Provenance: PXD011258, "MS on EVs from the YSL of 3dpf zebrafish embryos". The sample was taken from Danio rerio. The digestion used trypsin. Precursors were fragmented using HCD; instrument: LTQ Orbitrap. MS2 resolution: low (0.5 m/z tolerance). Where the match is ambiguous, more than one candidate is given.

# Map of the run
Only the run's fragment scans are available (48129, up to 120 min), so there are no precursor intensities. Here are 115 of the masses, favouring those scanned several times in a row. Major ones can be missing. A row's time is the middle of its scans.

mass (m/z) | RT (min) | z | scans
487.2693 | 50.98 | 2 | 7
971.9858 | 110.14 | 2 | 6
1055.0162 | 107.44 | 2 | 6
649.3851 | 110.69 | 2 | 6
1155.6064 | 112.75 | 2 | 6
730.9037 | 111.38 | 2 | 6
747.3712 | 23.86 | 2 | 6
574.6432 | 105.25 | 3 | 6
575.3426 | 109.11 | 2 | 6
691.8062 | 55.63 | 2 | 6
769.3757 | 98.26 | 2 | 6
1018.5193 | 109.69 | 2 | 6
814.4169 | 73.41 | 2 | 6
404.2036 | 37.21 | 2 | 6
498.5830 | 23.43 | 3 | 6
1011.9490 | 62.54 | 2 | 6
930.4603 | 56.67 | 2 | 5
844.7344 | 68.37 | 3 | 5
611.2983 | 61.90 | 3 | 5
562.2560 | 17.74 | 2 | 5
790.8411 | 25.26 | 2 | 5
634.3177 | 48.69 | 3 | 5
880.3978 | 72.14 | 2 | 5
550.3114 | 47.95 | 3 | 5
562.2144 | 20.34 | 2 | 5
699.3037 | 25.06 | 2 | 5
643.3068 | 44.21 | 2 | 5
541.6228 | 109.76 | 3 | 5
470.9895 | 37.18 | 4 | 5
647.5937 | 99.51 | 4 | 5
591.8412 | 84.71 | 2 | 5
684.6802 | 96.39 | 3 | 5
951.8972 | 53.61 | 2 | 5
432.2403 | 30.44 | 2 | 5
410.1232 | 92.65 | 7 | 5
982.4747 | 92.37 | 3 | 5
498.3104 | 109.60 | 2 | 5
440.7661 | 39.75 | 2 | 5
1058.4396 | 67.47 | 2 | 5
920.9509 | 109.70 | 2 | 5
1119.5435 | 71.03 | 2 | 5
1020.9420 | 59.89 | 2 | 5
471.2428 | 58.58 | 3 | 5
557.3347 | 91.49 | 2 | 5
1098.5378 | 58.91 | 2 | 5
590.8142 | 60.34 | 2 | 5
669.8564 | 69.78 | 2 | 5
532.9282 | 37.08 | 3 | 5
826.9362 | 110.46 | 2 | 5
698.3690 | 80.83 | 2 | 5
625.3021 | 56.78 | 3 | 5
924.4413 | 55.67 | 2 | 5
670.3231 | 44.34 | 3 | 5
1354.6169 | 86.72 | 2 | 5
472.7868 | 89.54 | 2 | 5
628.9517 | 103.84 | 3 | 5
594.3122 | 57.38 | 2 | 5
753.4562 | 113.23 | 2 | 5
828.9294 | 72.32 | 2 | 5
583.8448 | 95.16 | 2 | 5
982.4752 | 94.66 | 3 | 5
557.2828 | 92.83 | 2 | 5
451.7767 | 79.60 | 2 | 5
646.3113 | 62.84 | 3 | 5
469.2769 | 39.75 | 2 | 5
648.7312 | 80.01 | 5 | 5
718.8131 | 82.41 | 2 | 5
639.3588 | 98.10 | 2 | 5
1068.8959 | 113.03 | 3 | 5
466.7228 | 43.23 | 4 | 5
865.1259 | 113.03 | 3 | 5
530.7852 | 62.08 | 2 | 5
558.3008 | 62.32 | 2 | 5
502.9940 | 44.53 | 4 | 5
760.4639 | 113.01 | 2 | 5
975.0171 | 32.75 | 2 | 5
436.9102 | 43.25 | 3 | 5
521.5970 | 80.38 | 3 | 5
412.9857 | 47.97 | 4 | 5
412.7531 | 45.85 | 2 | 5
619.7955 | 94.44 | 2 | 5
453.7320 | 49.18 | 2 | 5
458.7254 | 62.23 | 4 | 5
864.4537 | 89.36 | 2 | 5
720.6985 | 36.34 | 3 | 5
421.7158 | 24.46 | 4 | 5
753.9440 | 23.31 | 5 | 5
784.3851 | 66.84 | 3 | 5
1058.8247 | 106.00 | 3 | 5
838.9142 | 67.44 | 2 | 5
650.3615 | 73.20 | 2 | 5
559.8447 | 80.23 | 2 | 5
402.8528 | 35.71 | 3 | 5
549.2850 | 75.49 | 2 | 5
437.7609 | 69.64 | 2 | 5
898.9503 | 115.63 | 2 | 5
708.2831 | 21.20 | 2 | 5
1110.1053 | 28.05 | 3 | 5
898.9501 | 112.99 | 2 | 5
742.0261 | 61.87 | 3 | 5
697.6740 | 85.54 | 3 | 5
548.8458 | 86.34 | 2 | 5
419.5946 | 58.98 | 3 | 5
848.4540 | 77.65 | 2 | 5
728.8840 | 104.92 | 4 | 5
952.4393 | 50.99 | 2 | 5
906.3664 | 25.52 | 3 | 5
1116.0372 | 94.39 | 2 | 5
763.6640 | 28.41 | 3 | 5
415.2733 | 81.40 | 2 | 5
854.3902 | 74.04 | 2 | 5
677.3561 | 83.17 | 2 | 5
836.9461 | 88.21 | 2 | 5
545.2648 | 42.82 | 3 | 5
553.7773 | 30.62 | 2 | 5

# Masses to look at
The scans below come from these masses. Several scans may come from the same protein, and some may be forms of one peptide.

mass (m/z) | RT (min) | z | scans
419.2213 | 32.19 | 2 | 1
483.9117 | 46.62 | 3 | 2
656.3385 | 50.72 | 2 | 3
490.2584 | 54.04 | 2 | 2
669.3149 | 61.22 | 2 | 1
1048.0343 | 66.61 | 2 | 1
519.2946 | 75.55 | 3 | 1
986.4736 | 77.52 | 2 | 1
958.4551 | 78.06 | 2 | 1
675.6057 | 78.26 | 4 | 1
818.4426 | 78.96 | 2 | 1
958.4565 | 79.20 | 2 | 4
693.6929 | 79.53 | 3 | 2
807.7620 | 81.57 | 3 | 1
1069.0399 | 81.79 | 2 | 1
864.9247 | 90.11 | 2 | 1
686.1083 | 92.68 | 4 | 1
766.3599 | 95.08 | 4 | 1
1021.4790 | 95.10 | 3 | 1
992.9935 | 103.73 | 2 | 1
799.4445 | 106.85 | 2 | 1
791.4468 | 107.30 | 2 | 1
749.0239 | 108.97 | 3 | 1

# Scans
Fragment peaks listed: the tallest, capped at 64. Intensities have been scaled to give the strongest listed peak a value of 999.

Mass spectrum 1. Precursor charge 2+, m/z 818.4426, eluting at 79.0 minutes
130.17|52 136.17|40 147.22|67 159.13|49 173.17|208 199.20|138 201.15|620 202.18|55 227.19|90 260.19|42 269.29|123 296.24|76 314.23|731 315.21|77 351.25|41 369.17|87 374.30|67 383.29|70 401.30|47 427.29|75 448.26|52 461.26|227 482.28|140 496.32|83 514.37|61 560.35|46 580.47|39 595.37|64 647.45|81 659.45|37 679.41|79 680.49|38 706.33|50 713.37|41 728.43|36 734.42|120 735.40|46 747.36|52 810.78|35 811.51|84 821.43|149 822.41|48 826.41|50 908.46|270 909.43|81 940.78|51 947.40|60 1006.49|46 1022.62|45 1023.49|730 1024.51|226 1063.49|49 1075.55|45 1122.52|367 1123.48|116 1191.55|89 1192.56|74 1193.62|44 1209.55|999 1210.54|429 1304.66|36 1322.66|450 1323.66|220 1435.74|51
Sequences that fit:
#1 SLIISVDSSSSVSNIK - secure
What each peak is:
147.22,y1
260.19,y2
374.30,y3
461.26,y4
560.35,y5
647.45,y6
734.42,y7
821.43,y8
908.46,y9
1023.49,y10
1122.52,y11
1209.55,y12
1322.66,y13
1435.74,y14
201.15,b2
314.23,b3
427.29,b4
514.37,b5
728.43,b7
130.17,y1-NH3
1006.49,y10-NH3
1191.55,y12-H2O
1304.66,y13-H2O
296.24,b3-H2O
496.32,b5-H2O
595.37,b6-H2O
173.17,a2
735.40,y7 isotope
822.41,y8 isotope
909.43,y9 isotope
1024.51,y10 isotope
1123.48,y11 isotope
1210.54,y12 isotope
1323.66,y13 isotope

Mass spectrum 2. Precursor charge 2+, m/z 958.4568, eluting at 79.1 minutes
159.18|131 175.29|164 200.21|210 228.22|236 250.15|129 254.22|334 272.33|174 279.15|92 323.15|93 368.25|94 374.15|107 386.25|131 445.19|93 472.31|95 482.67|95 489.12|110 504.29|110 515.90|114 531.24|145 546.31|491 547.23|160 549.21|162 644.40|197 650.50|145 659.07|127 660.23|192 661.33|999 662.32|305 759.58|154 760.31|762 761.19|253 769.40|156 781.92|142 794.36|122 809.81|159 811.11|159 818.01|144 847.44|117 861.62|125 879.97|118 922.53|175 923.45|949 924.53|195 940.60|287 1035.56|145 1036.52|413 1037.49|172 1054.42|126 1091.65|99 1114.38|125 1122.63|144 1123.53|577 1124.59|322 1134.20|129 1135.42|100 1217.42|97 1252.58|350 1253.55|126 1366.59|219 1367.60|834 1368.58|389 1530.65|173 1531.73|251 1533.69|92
Sequences that fit:
#1 GTLNYDESLYVN(deam)GNSLR - probable
What each peak is:
489.12,y4
546.31,y5
661.33,y6
760.31,y7
923.45,y8
1036.52,y9
1123.53,y10
1252.58,y11
1367.60,y12
1530.65,y13
159.18,b2
386.25,b4
549.21,b5
472.31,y4-NH3
254.22,b3-H2O
368.25,b4-H2O
531.24,b5-H2O
547.23,y5 isotope
662.32,y6 isotope
761.19,y7 isotope
924.53,y8 isotope
1037.49,y9 isotope
1124.59,y10 isotope
1253.55,y11 isotope
1368.58,y12 isotope

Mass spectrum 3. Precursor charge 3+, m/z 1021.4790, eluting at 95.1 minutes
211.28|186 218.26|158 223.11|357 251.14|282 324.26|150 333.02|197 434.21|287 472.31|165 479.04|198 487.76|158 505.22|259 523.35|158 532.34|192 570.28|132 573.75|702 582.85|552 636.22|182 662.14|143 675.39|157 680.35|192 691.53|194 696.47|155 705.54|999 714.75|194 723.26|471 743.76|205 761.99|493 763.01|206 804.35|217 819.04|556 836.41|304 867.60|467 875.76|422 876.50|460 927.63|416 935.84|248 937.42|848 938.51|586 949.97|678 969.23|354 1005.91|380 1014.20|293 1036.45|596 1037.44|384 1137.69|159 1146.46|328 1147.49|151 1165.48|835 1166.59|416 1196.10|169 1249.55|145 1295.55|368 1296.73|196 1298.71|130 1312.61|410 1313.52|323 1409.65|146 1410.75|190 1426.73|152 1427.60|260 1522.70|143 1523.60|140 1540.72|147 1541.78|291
Sequences that fit:
#1 HIEGTHESTATMNLNNFEVTLSMATDAK - secure
What each peak is:
333.02,y3
434.21,y4
505.22,y5
636.22,y6
723.26,y7
836.41,y8
937.42,y9
1036.45,y10
1165.48,y11
1312.61,y12
1426.73,y13
1540.72,y14
949.97,y17++
251.14,b2
675.39,b6
804.35,b7
532.34,b10++
582.85,b11++
1295.55,b12
705.54,b13++
1522.70,b14
761.99,b14++
819.04,b15++
875.76,b16++
1014.20,b18++
1146.46,b11-H2O
223.11,a2
1409.65,b13 or y13-NH3
938.51,y9 isotope
1037.44,y10 isotope
1166.59,y11 isotope
1296.73,b12 isotope
1523.60,b14 isotope

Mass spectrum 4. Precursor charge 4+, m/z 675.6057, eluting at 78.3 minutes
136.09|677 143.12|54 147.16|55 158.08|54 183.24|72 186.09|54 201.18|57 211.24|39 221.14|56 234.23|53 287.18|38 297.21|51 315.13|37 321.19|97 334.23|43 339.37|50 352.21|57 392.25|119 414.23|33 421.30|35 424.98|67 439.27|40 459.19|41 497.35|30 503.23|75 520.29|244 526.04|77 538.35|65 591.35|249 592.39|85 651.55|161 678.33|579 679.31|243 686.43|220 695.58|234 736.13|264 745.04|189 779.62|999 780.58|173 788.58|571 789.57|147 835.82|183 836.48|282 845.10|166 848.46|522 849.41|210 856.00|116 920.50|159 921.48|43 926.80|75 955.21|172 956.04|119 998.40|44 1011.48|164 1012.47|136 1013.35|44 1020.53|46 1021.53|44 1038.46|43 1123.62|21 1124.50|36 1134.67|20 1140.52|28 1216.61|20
Sequences that fit:
#1 ITHSVLAIDHQSSVSLYGLSAQASSK - secure
What each peak is:
147.16,y1
234.23,y2
321.19,y3
392.25,y4
520.29,y5
591.35,y6
678.33,y7
848.46,y9
1124.50,y11
352.21,b3
439.27,b4
538.35,b5
651.55,b6
695.58,b13++
745.04,b14++
788.58,b15++
845.10,b16++
955.21,b18++
503.23,y5-NH3
334.23,b3-H2O
421.30,b4-H2O
686.43,b13-H2O++
736.13,b14-H2O++
779.62,b15-H2O++
1011.48,y10 or b19++
136.09,imm Y
592.39,y6 isotope
679.31,y7 isotope
849.41,y9 isotope

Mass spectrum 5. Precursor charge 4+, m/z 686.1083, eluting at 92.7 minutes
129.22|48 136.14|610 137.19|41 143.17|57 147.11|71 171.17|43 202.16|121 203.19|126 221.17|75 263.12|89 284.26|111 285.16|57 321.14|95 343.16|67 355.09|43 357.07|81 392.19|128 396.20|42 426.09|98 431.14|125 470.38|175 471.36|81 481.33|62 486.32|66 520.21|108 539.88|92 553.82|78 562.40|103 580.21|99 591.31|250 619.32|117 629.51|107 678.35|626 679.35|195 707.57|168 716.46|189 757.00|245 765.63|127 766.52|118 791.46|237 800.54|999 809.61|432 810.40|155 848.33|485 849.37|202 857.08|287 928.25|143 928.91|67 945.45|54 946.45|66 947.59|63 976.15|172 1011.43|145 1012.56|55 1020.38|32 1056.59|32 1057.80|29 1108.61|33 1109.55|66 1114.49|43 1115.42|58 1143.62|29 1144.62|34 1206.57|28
Sequences that fit:
#1 (ac)-ITHSVLAIDHQSSVSLYGLSAQASSK - uncertain
What each peak is:
147.11,y1
321.14,y3
392.19,y4
520.21,y5
591.31,y6
678.35,y7
791.46,y8
396.20,y8++
848.33,y9
1011.43,y10
481.33,b4
580.21,b5
629.51,b11++
716.46,b13++
809.61,b15++
539.88,b15+++
976.15,b18++
707.57,b13-H2O++
757.00,b14-H2O++
800.54,b15-H2O++
857.08,b16-H2O++ or y25-H2O+++
136.14,imm Y
679.35,y7 isotope
849.37,y9 isotope
1012.56,y10 isotope

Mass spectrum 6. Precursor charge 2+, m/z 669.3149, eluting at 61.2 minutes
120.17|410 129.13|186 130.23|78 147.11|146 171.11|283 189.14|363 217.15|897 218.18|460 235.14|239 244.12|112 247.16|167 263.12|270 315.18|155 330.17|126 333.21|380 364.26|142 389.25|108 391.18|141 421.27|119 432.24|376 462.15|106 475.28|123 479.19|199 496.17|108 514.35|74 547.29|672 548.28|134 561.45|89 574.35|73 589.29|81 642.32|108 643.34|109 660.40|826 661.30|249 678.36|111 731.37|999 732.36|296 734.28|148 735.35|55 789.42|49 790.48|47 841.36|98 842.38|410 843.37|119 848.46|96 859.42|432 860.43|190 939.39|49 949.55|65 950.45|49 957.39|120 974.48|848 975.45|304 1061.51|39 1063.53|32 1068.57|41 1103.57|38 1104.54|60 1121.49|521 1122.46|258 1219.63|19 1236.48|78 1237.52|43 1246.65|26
Sequences that fit:
#1 TDFDQAIDVDAK - secure
What each peak is:
147.11,y1
218.18,y2
333.21,y3
432.24,y4
547.29,y5
731.37,y7
859.42,y8
974.48,y9
1121.49,y10
561.45,y10++
1236.48,y11
217.15,b2
364.26,b3
479.19,b4
678.36,b6
129.13,y1-H2O
315.18,y3-H2O
642.32,y6-H2O
643.34,y6-NH3
841.36,y8-H2O
421.27,y8-H2O++
957.39,y9-NH3
1103.57,y10-H2O
1104.54,y10-NH3
1219.63,y11-NH3
462.15,b4-NH3
589.29,b5-H2O
189.14,a2
120.17,imm F
548.28,y5 isotope
732.36,y7 isotope
860.43,y8 isotope
975.45,y9 isotope
1122.46,y10 isotope
1237.52,y11 isotope

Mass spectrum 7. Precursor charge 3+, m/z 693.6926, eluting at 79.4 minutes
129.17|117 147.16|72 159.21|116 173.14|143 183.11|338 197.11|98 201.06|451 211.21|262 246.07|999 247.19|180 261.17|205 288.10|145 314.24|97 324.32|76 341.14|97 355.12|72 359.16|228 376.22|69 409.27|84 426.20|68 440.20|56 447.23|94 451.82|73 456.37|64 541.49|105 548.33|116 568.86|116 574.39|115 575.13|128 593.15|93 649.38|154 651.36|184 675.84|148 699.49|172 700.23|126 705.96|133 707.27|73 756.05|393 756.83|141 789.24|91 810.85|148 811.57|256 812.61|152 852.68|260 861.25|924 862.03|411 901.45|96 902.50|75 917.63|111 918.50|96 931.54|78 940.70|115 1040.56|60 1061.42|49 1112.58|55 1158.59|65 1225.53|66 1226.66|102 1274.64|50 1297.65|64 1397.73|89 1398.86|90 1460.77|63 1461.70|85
Sequences that fit:
#1 MNLPILTANANHQLTADNK - secure
What each peak is:
147.16,y1
261.17,y2
376.22,y3
447.23,y4
548.33,y5
789.24,y7
1040.56,y9
1225.53,y11
409.27,y11+++
1397.73,y13
699.49,y13++
756.05,y14++
861.25,y16++
574.39,y16+++
917.63,y17++
246.07,b2
359.16,b3
456.37,b4
852.68,b16++
129.17,y1-H2O
341.14,b3-H2O
901.45,b17-NH3++ or b17-H2O++
1398.86,y13 isotope

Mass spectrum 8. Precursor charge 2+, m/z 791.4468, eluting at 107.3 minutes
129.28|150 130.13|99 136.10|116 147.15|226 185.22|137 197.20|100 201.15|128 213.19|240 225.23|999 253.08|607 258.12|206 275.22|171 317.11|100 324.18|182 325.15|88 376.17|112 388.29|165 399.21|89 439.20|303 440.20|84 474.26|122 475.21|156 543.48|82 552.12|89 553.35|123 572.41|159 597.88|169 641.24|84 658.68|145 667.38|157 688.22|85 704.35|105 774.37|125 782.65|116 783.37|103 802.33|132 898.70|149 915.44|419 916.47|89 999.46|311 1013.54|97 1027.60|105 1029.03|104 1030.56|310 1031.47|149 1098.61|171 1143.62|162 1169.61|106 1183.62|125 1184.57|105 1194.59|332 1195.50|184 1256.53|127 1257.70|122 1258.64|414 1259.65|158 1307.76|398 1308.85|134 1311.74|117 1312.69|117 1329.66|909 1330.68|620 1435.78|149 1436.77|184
Sequences that fit:
#1 (+26)-ILADIDIREEIQK - favoured
What each peak is:
147.15,y1
275.22,y2
388.29,y3
802.33,y6
915.44,y7
1030.56,y8
1143.62,y9
572.41,y9++
1258.64,y10
1329.66,y11
253.08,b2
324.18,b3
439.20,b4
667.38,b6
1194.59,b10
597.88,b10++
1307.76,b11
1435.78,b12
258.12,y2-NH3
1013.54,y8-NH3
225.23,a2
782.65,p-H2O++
440.20,b4 isotope
916.47,y7 isotope
1031.47,y8 isotope
1195.50,b10 isotope
1259.65,y10 isotope
1308.85,b11 isotope
1330.68,y11 isotope

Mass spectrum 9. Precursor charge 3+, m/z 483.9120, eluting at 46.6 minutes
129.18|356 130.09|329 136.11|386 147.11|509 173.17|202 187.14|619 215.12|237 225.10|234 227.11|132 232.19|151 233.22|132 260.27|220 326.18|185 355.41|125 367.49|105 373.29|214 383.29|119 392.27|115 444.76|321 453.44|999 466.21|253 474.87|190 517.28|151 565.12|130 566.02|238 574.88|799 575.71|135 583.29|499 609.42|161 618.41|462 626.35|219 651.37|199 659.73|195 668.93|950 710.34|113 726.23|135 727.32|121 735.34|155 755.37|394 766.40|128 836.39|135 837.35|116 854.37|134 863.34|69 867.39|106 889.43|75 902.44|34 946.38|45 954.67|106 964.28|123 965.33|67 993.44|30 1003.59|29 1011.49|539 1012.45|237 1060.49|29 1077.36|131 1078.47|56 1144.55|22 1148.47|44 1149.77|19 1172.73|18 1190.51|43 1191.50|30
Sequences that fit:
#1 ITSHGSSEYDLLK - secure
What each peak is:
147.11,y1
260.27,y2
373.29,y3
651.37,y5
326.18,y5++
867.39,y7
1011.49,y9
1148.47,y10
574.88,y10++
618.41,y11++
668.93,y12++
215.12,b2
583.29,b6
1077.36,b10
1190.51,b11
129.18,y1-H2O
993.44,y9-H2O
566.02,y10-H2O++
609.42,y11-H2O++
187.14,a2
136.11,imm Y
1012.45,y9 isotope
1078.47,b10 isotope
1191.50,b11 isotope

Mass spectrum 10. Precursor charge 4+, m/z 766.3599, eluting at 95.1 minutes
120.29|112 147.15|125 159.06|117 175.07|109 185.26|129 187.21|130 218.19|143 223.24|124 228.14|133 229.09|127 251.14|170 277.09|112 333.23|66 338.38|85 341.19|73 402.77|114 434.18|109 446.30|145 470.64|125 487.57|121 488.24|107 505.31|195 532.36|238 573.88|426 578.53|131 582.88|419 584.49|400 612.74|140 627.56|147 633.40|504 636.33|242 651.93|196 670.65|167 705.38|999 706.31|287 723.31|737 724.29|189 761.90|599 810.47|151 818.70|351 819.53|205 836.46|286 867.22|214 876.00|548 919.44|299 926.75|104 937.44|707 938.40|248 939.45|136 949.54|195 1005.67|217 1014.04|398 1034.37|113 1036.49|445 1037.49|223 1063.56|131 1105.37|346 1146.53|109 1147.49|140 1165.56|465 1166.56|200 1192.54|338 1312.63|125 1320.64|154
The same neutral mass as scan 3, at another charge and at about the same time. The peaks in common include scan 3's y5, y6, y7, y8, y9, y10, y11 and y12.
Sequences that fit:
#1 HIEGTHESTATMNLNNFEVTLSMATDAK - secure
What each peak is:
147.15,y1
218.19,y2
333.23,y3
434.18,y4
505.31,y5
636.33,y6
723.31,y7
836.46,y8
937.44,y9
1036.49,y10
1165.56,y11
1312.63,y12
251.14,b2
338.38,b6++
402.77,b7++
446.30,b8++
532.36,b10++
582.88,b11++
705.38,b13++
818.70,b15++
876.00,b16++
584.49,b16+++
949.54,b17++
633.40,b17+++
1014.04,b18++
488.24,y5-NH3
919.44,y9-H2O
1146.53,b11-H2O
1063.56,b19++ or b10
1147.49,y11-H2O or b11-NH3
724.29,y7 isotope
938.40,y9 isotope
1037.49,y10 isotope
1166.56,y11 isotope

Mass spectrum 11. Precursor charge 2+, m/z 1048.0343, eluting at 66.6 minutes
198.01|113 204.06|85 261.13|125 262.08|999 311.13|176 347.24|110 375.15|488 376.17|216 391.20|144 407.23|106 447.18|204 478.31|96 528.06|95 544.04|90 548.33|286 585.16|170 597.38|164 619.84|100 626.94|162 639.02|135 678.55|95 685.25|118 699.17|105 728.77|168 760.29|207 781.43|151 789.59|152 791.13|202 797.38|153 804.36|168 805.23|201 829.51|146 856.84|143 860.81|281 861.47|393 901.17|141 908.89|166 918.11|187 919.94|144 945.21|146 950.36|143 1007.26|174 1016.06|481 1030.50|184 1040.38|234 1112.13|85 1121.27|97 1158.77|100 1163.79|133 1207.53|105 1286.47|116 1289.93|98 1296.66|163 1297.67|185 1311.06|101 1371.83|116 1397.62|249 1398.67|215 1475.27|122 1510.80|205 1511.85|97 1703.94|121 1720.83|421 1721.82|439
Relative to scan 7, the neutral mass is about 16.00 Da heavier. Recurring here: that scan's y2, y3, y4, y5, y9 and y13. Moved by the same mass: scan 7's b2 to 262.08, b3 to 375.15.
Sequences that fit:
#1 M(ox)NLPILTANANHQLTADNK - secure
What each peak is:
261.13,y2
376.17,y3
447.18,y4
548.33,y5
1040.38,y9
1296.66,y12
1397.62,y13
1510.80,y14
1720.83,y16
262.08,b2
375.15,b3
585.16,b5
1207.53,y11-H2O
781.43,b7-H2O
347.24,a3
1398.67,y13 isotope
1511.85,y14 isotope
1721.82,y16 isotope

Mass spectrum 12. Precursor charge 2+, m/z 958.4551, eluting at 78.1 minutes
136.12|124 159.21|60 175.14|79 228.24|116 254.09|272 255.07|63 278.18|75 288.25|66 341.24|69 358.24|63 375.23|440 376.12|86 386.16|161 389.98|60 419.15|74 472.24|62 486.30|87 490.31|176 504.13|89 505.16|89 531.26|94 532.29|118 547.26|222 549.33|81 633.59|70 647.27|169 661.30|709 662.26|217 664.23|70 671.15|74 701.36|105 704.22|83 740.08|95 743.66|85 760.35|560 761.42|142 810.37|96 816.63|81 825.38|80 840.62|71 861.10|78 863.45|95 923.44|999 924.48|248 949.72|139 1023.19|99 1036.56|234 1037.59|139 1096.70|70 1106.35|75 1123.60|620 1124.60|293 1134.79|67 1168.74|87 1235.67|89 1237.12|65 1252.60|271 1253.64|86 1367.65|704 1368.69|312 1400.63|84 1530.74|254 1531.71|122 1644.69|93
The same precursor as scan 2. A modification may sit on another residue here, which would move the fragments between the two sites. Recurring here: scan 2's y6, y7, y8, y9, y10, y11, y12 and y13.
Sequences that fit:
#1 GTLNYDESLYVNGN(deam)SLR - secure
What each peak is:
175.14,y1
288.25,y2
375.23,y3
490.31,y4
547.26,y5
661.30,y6
760.35,y7
923.44,y8
1036.56,y9
1123.60,y10
1252.60,y11
1367.65,y12
1530.74,y13
1644.69,y14
159.21,b2
386.16,b4
549.33,b5
664.23,b6
472.24,y4-H2O
1235.67,y11-NH3
254.09,b3-H2O
531.26,b5-H2O
532.29,b5-NH3
647.27,b6-NH3
949.72,p-H2O++
136.12,imm Y
376.12,y3 isotope
662.26,y6 isotope
761.42,y7 isotope
924.48,y8 isotope
1037.59,y9 isotope
1124.60,y10 isotope
1253.64,y11 isotope
1368.69,y12 isotope
1531.71,y13 isotope

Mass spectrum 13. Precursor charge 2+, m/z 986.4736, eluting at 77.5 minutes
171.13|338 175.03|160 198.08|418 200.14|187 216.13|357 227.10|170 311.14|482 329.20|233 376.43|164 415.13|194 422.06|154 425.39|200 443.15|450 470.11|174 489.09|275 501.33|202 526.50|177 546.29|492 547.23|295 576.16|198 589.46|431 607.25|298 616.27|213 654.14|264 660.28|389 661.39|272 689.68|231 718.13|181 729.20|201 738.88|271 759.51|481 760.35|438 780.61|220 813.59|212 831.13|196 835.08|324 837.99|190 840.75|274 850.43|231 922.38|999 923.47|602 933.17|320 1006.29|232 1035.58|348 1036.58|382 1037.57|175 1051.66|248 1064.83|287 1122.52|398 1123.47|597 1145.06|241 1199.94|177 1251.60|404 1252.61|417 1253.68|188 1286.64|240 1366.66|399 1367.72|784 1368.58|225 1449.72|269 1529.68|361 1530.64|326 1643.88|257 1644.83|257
Sequences that fit:
#1 (cam)-GTLNYDESLYVNGNSLR - favoured
What each peak is:
175.03,y1
546.29,y5
660.28,y6
759.51,y7
922.38,y8
1035.58,y9
1122.52,y10
1251.60,y11
1366.66,y12
1529.68,y13
1643.88,y14
216.13,b2
329.20,b3
443.15,b4
850.43,b7
813.59,y14-H2O++
198.08,b2-H2O
311.14,b3-H2O
415.13,a4
923.47,y8 isotope
1530.64,y13 isotope
1644.83,y14 isotope

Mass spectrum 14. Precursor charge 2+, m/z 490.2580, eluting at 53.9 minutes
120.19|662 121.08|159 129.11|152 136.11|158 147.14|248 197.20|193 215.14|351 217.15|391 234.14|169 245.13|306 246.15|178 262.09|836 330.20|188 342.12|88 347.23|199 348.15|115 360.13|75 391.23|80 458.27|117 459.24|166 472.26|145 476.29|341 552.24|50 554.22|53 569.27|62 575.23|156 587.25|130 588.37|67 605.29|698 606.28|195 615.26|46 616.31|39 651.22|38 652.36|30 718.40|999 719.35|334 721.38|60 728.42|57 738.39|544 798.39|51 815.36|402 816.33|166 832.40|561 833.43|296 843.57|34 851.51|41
Sequences that fit:
#1 FNIEETVK - secure
What each peak is:
147.14,y1
246.15,y2
476.29,y4
605.29,y5
718.40,y6
832.40,y7
262.09,b2
833.43,b7
129.11,y1-H2O
330.20,y3-NH3
458.27,y4-H2O
459.24,y4-NH3
587.25,y5-H2O
245.13,b2-NH3
615.26,b5-H2O
815.36,b7-H2O
234.14,a2
347.23,y3 or a3
606.28,y5 isotope
719.35,y6 isotope

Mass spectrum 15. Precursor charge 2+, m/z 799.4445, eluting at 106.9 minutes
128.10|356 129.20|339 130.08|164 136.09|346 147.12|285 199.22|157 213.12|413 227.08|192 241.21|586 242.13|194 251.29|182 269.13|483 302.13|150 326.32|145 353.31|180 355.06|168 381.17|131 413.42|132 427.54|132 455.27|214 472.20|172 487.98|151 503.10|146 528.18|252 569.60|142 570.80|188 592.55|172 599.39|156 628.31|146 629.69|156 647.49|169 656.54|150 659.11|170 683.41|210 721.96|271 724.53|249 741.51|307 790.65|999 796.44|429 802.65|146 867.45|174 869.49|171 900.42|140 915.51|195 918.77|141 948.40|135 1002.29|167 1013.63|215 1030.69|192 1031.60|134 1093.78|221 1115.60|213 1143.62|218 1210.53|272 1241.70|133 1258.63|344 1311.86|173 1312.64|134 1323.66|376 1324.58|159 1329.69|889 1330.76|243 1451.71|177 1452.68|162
Sequences that fit:
#1 (ac)-ILADIDIREEIQK - favoured
What each peak is:
147.12,y1
915.51,y7
1030.69,y8
1143.62,y9
1258.63,y10
1329.69,y11
721.96,y12++
269.13,b2
455.27,b4
683.41,b6
796.44,b7
1210.53,b10
1323.66,b11
1451.71,b12
628.31,y5-H2O
128.10,a1
241.21,a2
790.65,p-H2O++
1031.60,y8 isotope
1324.58,b11 isotope
1330.76,y11 isotope
1452.68,b12 isotope

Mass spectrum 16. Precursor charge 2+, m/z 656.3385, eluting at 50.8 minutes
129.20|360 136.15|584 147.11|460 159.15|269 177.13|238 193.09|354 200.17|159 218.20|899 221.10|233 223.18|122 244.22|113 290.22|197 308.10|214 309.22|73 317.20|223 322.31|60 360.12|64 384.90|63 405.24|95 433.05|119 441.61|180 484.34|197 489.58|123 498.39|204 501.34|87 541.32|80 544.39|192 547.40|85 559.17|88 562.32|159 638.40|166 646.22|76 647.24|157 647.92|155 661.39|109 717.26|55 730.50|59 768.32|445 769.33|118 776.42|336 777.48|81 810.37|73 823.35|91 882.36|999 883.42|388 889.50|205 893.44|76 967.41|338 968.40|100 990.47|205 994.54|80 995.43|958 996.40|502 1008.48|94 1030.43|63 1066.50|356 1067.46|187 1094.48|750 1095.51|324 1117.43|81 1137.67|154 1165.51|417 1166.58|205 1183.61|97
Sequences that fit:
#1 FRDYADNLVAK - secure
What each peak is:
147.11,y1
218.20,y2
317.20,y3
544.39,y5
730.50,y7
893.44,y8
1008.48,y9
768.32,b6
384.90,b6++
882.36,b7
995.43,b8
498.39,b8++
1094.48,b9
1165.51,b10
200.17,y2-H2O
990.47,y9-H2O
647.24,p-H2O++
136.15,imm Y
769.33,b6 isotope
883.42,b7 isotope
996.40,b8 isotope
1095.51,b9 isotope
1166.58,b10 isotope

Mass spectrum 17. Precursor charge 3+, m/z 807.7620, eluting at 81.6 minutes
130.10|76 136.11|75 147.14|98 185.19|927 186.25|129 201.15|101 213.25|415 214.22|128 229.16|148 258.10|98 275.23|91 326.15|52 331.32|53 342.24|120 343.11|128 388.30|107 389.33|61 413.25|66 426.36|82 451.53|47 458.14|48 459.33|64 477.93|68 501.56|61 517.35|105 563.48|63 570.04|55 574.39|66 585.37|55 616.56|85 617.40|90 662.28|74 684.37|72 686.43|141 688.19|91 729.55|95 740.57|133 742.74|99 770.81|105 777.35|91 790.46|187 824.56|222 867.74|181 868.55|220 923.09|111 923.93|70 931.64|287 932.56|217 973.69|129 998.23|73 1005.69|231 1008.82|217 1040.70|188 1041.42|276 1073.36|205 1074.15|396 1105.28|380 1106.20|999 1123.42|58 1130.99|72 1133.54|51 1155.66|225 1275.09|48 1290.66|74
Sequences that fit:
#1 IVEAM(ox)QSYINREEIIVEIQK - secure
What each peak is:
147.14,y1
275.23,y2
388.30,y3
517.35,y4
616.56,y5
729.55,y6
742.74,y12++
867.74,y14++
931.64,y15++
1040.70,y17++
1105.28,y18++
213.25,b2
342.24,b3
413.25,b4
688.19,b6
790.46,b13++
1074.15,b18++
130.10,y1-NH3
258.10,y2-NH3
574.39,b10-H2O++
185.19,a2
136.11,imm Y

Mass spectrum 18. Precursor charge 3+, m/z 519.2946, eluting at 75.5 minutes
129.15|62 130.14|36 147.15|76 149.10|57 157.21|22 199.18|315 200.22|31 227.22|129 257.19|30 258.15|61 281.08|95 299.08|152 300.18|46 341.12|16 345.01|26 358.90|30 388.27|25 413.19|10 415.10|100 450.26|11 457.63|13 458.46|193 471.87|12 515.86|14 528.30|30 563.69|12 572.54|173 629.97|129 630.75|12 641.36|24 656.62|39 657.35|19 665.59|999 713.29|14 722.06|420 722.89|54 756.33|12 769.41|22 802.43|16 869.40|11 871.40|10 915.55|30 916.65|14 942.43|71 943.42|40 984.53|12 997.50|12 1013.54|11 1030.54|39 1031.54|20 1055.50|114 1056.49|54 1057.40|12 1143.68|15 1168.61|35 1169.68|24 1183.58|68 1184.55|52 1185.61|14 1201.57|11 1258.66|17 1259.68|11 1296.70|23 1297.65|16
Sequences that fit:
#1 ILADIDIREEIQK - secure
What each peak is:
147.15,y1
388.27,y3
802.43,y6
915.55,y7
458.46,y7++
1030.54,y8
1143.68,y9
572.54,y9++
1258.66,y10
629.97,y10++
665.59,y11++
722.06,y12++
227.22,b2
1168.61,b10
129.15,y1-H2O
257.19,y2-H2O
258.15,y2-NH3
656.62,y11-H2O++
199.18,a2
916.65,y7 isotope
1031.54,y8 isotope
1169.68,b10 isotope
1259.68,y10 isotope

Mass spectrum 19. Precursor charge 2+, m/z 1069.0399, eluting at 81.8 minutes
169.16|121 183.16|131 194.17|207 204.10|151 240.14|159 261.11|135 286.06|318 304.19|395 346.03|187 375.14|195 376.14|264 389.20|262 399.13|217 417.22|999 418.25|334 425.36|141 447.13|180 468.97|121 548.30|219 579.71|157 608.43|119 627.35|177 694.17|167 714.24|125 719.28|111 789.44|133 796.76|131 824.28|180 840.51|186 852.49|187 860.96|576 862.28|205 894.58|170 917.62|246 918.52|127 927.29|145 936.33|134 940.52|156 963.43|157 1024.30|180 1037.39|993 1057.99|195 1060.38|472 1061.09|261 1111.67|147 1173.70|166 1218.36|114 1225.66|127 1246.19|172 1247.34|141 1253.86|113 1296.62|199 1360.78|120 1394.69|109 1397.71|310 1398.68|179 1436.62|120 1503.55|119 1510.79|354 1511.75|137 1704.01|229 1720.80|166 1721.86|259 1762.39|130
Against scan 11, the neutral mass is about 42.01 Da heavier. Shared peaks include that scan's y2, y3, y4, y5, y12, y13, y14 and y16. Shifted by that mass: that scan's b2 to 304.19, b3 to 417.22, b5 to 627.35.
Sequences that fit:
#1 (ac)-M(ox)NLPILTANANHQLTADNK - favoured
What each peak is:
261.11,y2
376.14,y3
447.13,y4
548.30,y5
789.44,y7
1111.67,y10
1225.66,y11
1296.62,y12
1397.71,y13
1510.79,y14
1720.80,y16
860.96,y16++
917.62,y17++
304.19,b2
417.22,b3
627.35,b5
286.06,b2-H2O
399.13,b3-H2O
894.58,b8-H2O
389.20,a3
1060.38,p-H2O++
418.25,b3 isotope
1398.68,y13 isotope
1511.75,y14 isotope

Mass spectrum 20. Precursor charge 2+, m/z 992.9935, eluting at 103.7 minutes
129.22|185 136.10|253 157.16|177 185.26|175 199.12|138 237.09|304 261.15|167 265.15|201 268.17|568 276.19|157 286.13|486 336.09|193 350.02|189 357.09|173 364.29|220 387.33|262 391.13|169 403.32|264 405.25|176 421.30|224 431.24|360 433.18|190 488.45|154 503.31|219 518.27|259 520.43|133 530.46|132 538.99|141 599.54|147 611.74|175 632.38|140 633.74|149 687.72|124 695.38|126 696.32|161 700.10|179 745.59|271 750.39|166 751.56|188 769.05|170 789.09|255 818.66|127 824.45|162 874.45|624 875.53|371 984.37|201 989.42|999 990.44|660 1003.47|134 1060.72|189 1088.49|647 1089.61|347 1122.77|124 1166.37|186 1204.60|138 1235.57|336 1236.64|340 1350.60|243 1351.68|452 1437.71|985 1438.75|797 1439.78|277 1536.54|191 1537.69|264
Sequences that fit:
#1 LATYVSDFVN(deam)ELNLEEK - secure
What each peak is:
276.19,y2
405.25,y3
518.27,y4
632.38,y5
874.45,y7
989.42,y8
1088.49,y9
1235.57,y10
1350.60,y11
1437.71,y12
769.05,y13++
286.13,b3
750.39,b7
268.17,b3-H2O
431.24,b4-H2O
157.16,a2
421.30,a4
136.10,imm Y
875.53,y7 isotope
990.44,y8 isotope
1089.61,y9 isotope
1438.75,y12 isotope

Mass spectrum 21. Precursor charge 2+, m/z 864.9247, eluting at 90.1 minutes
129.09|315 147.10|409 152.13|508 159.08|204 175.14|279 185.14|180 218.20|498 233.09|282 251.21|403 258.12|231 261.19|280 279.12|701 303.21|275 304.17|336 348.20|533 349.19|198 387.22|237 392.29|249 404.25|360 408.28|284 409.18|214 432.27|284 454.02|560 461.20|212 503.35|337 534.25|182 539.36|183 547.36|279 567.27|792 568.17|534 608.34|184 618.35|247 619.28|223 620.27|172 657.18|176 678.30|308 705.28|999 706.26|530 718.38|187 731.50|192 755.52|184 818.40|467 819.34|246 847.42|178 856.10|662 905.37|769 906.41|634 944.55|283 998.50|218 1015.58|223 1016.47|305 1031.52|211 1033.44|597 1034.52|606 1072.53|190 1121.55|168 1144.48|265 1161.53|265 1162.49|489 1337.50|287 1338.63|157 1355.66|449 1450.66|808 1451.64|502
Against scan 6, the neutral mass is about 391.22 Da heavier. The peaks in common include that scan's y1, y2, y4, y5, y7 and y10. Moved by the same mass: that scan's b2 to 608.34 (b5 here), b3 to 755.52 (b6 here).
Sequences that fit:
#1 (ac)-HVLTDFDQAIDVDAK - favoured
What each peak is:
147.10,y1
218.20,y2
432.27,y4
547.36,y5
731.50,y7
1121.55,y10
1337.50,y12
1450.66,y13
279.12,b2
392.29,b3
608.34,b5
755.52,b6
998.50,b8
129.09,y1-H2O
261.19,b2-H2O
152.13,a1
251.21,a2
856.10,p-H2O++
1338.63,y12 isotope
1451.64,y13 isotope

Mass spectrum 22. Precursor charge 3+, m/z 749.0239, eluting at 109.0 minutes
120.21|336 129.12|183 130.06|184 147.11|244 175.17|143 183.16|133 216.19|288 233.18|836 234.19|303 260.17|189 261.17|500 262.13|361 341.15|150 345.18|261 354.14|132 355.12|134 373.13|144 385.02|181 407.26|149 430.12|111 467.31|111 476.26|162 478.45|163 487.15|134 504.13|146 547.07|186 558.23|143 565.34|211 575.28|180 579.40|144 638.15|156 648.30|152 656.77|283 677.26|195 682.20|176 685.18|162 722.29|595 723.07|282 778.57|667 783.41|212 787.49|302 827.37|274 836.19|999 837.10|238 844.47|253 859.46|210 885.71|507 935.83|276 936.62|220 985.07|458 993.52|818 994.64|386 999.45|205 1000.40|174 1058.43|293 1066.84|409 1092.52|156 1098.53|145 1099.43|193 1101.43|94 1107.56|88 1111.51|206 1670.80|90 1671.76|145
Sequences that fit:
#1 IFNTVDSDNQDHFFSAFLK - secure
What each peak is:
147.11,y1
260.17,y2
407.26,y3
478.45,y4
565.34,y5
859.46,y7
1111.51,y9
677.26,y11++
778.57,y13++
1670.80,y14
836.19,y14++
885.71,y15++
935.83,y16++
1066.84,y18++
261.17,b2
476.26,b4
575.28,b5
504.13,b9++
129.12,y1-H2O
130.06,y1-NH3
233.18,a2
120.21,imm F

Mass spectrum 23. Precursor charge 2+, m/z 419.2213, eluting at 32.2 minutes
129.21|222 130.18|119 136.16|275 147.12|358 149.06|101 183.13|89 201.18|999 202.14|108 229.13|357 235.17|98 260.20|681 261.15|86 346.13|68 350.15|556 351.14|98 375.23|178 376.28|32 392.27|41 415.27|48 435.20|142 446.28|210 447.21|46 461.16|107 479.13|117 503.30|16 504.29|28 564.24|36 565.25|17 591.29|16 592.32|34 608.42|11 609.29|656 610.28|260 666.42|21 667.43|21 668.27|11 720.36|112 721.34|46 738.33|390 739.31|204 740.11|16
Sequences that fit:
#1 VEYADIK - secure
What each peak is:
147.12,y1
260.20,y2
375.23,y3
446.28,y4
609.29,y5
738.33,y6
229.13,b2
392.27,b3
591.29,y5-H2O
592.32,y5-NH3
720.36,y6-H2O
201.18,a2
435.20,a4
136.16,imm Y
376.28,y3 isotope
447.21,y4 isotope
610.28,y5 isotope
739.31,y6 isotope

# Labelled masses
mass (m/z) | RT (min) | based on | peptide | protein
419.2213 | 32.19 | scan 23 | VEYADIK | apobb.1
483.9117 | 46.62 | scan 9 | ITSHGSSEYDLLK | apobb.1
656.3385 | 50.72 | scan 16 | FRDYADNLVAK | apobb.1
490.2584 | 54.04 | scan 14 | FNIEETVK | apobb.1
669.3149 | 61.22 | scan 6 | TDFDQAIDVDAK | apobb.1
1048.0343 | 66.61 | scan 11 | M(ox)NLPILTANANHQLTADNK | apobb.1
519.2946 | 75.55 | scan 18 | ILADIDIREEIQK | apobb.1
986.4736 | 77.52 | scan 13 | (cam)-GTLNYDESLYVNGNSLR (uncertain) | apobb.1, if the peptide is right
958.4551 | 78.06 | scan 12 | GTLNYDESLYVNGN(deam)SLR | apobb.1
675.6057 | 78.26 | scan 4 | ITHSVLAIDHQSSVSLYGLSAQASSK | apobb.1
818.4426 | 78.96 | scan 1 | SLIISVDSSSSVSNIK | apobb.1
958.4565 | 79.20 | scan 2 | GTLNYDESLYVN(deam)GNSLR | apobb.1
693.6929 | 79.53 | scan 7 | MNLPILTANANHQLTADNK | apobb.1
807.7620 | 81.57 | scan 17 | IVEAM(ox)QSYINREEIIVEIQK | apobb.1
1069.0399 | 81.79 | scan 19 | (ac)-M(ox)NLPILTANANHQLTADNK (uncertain) | apobb.1, if the peptide is right
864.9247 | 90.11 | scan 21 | (ac)-HVLTDFDQAIDVDAK (uncertain) | apobb.1, if the peptide is right
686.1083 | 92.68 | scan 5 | (ac)-ITHSVLAIDHQSSVSLYGLSAQASSK (only a guess) | apobb.1, if the peptide is right
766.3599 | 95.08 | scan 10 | HIEGTHESTATMNLNNFEVTLSMATDAK | apobb.1
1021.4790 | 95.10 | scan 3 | HIEGTHESTATMNLNNFEVTLSMATDAK | apobb.1
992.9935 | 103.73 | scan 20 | LATYVSDFVN(deam)ELNLEEK | apobb.1
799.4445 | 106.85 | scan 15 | (ac)-ILADIDIREEIQK (uncertain) | apobb.1, if the peptide is right
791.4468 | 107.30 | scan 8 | (+26)-ILADIDIREEIQK (uncertain) | apobb.1, if the peptide is right
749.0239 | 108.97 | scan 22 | IFNTVDSDNQDHFFSAFLK | apobb.1

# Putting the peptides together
- Scans 1, 2, 3, 4, 6, 7, 9, 10, 11, 12, 14, 16, 17, 18, 20, 22 and 23: 14 peptides of Apolipoprotein Bb, tandem duplicate 1 isoform X1 (apobb.1, A0A8M2B7H0). These scans cover residues 1903-1921, 1953-1989, 2146-2156, 2214-2221, 2359-2371, 2479-2485, 2606-2618, 2643-2668, 2767-2782, 2975-2986, 3062-3108 and 3171-3187 of its 3739 residues. Scans 5, 8, 13, 15, 19 and 21 may belong here too.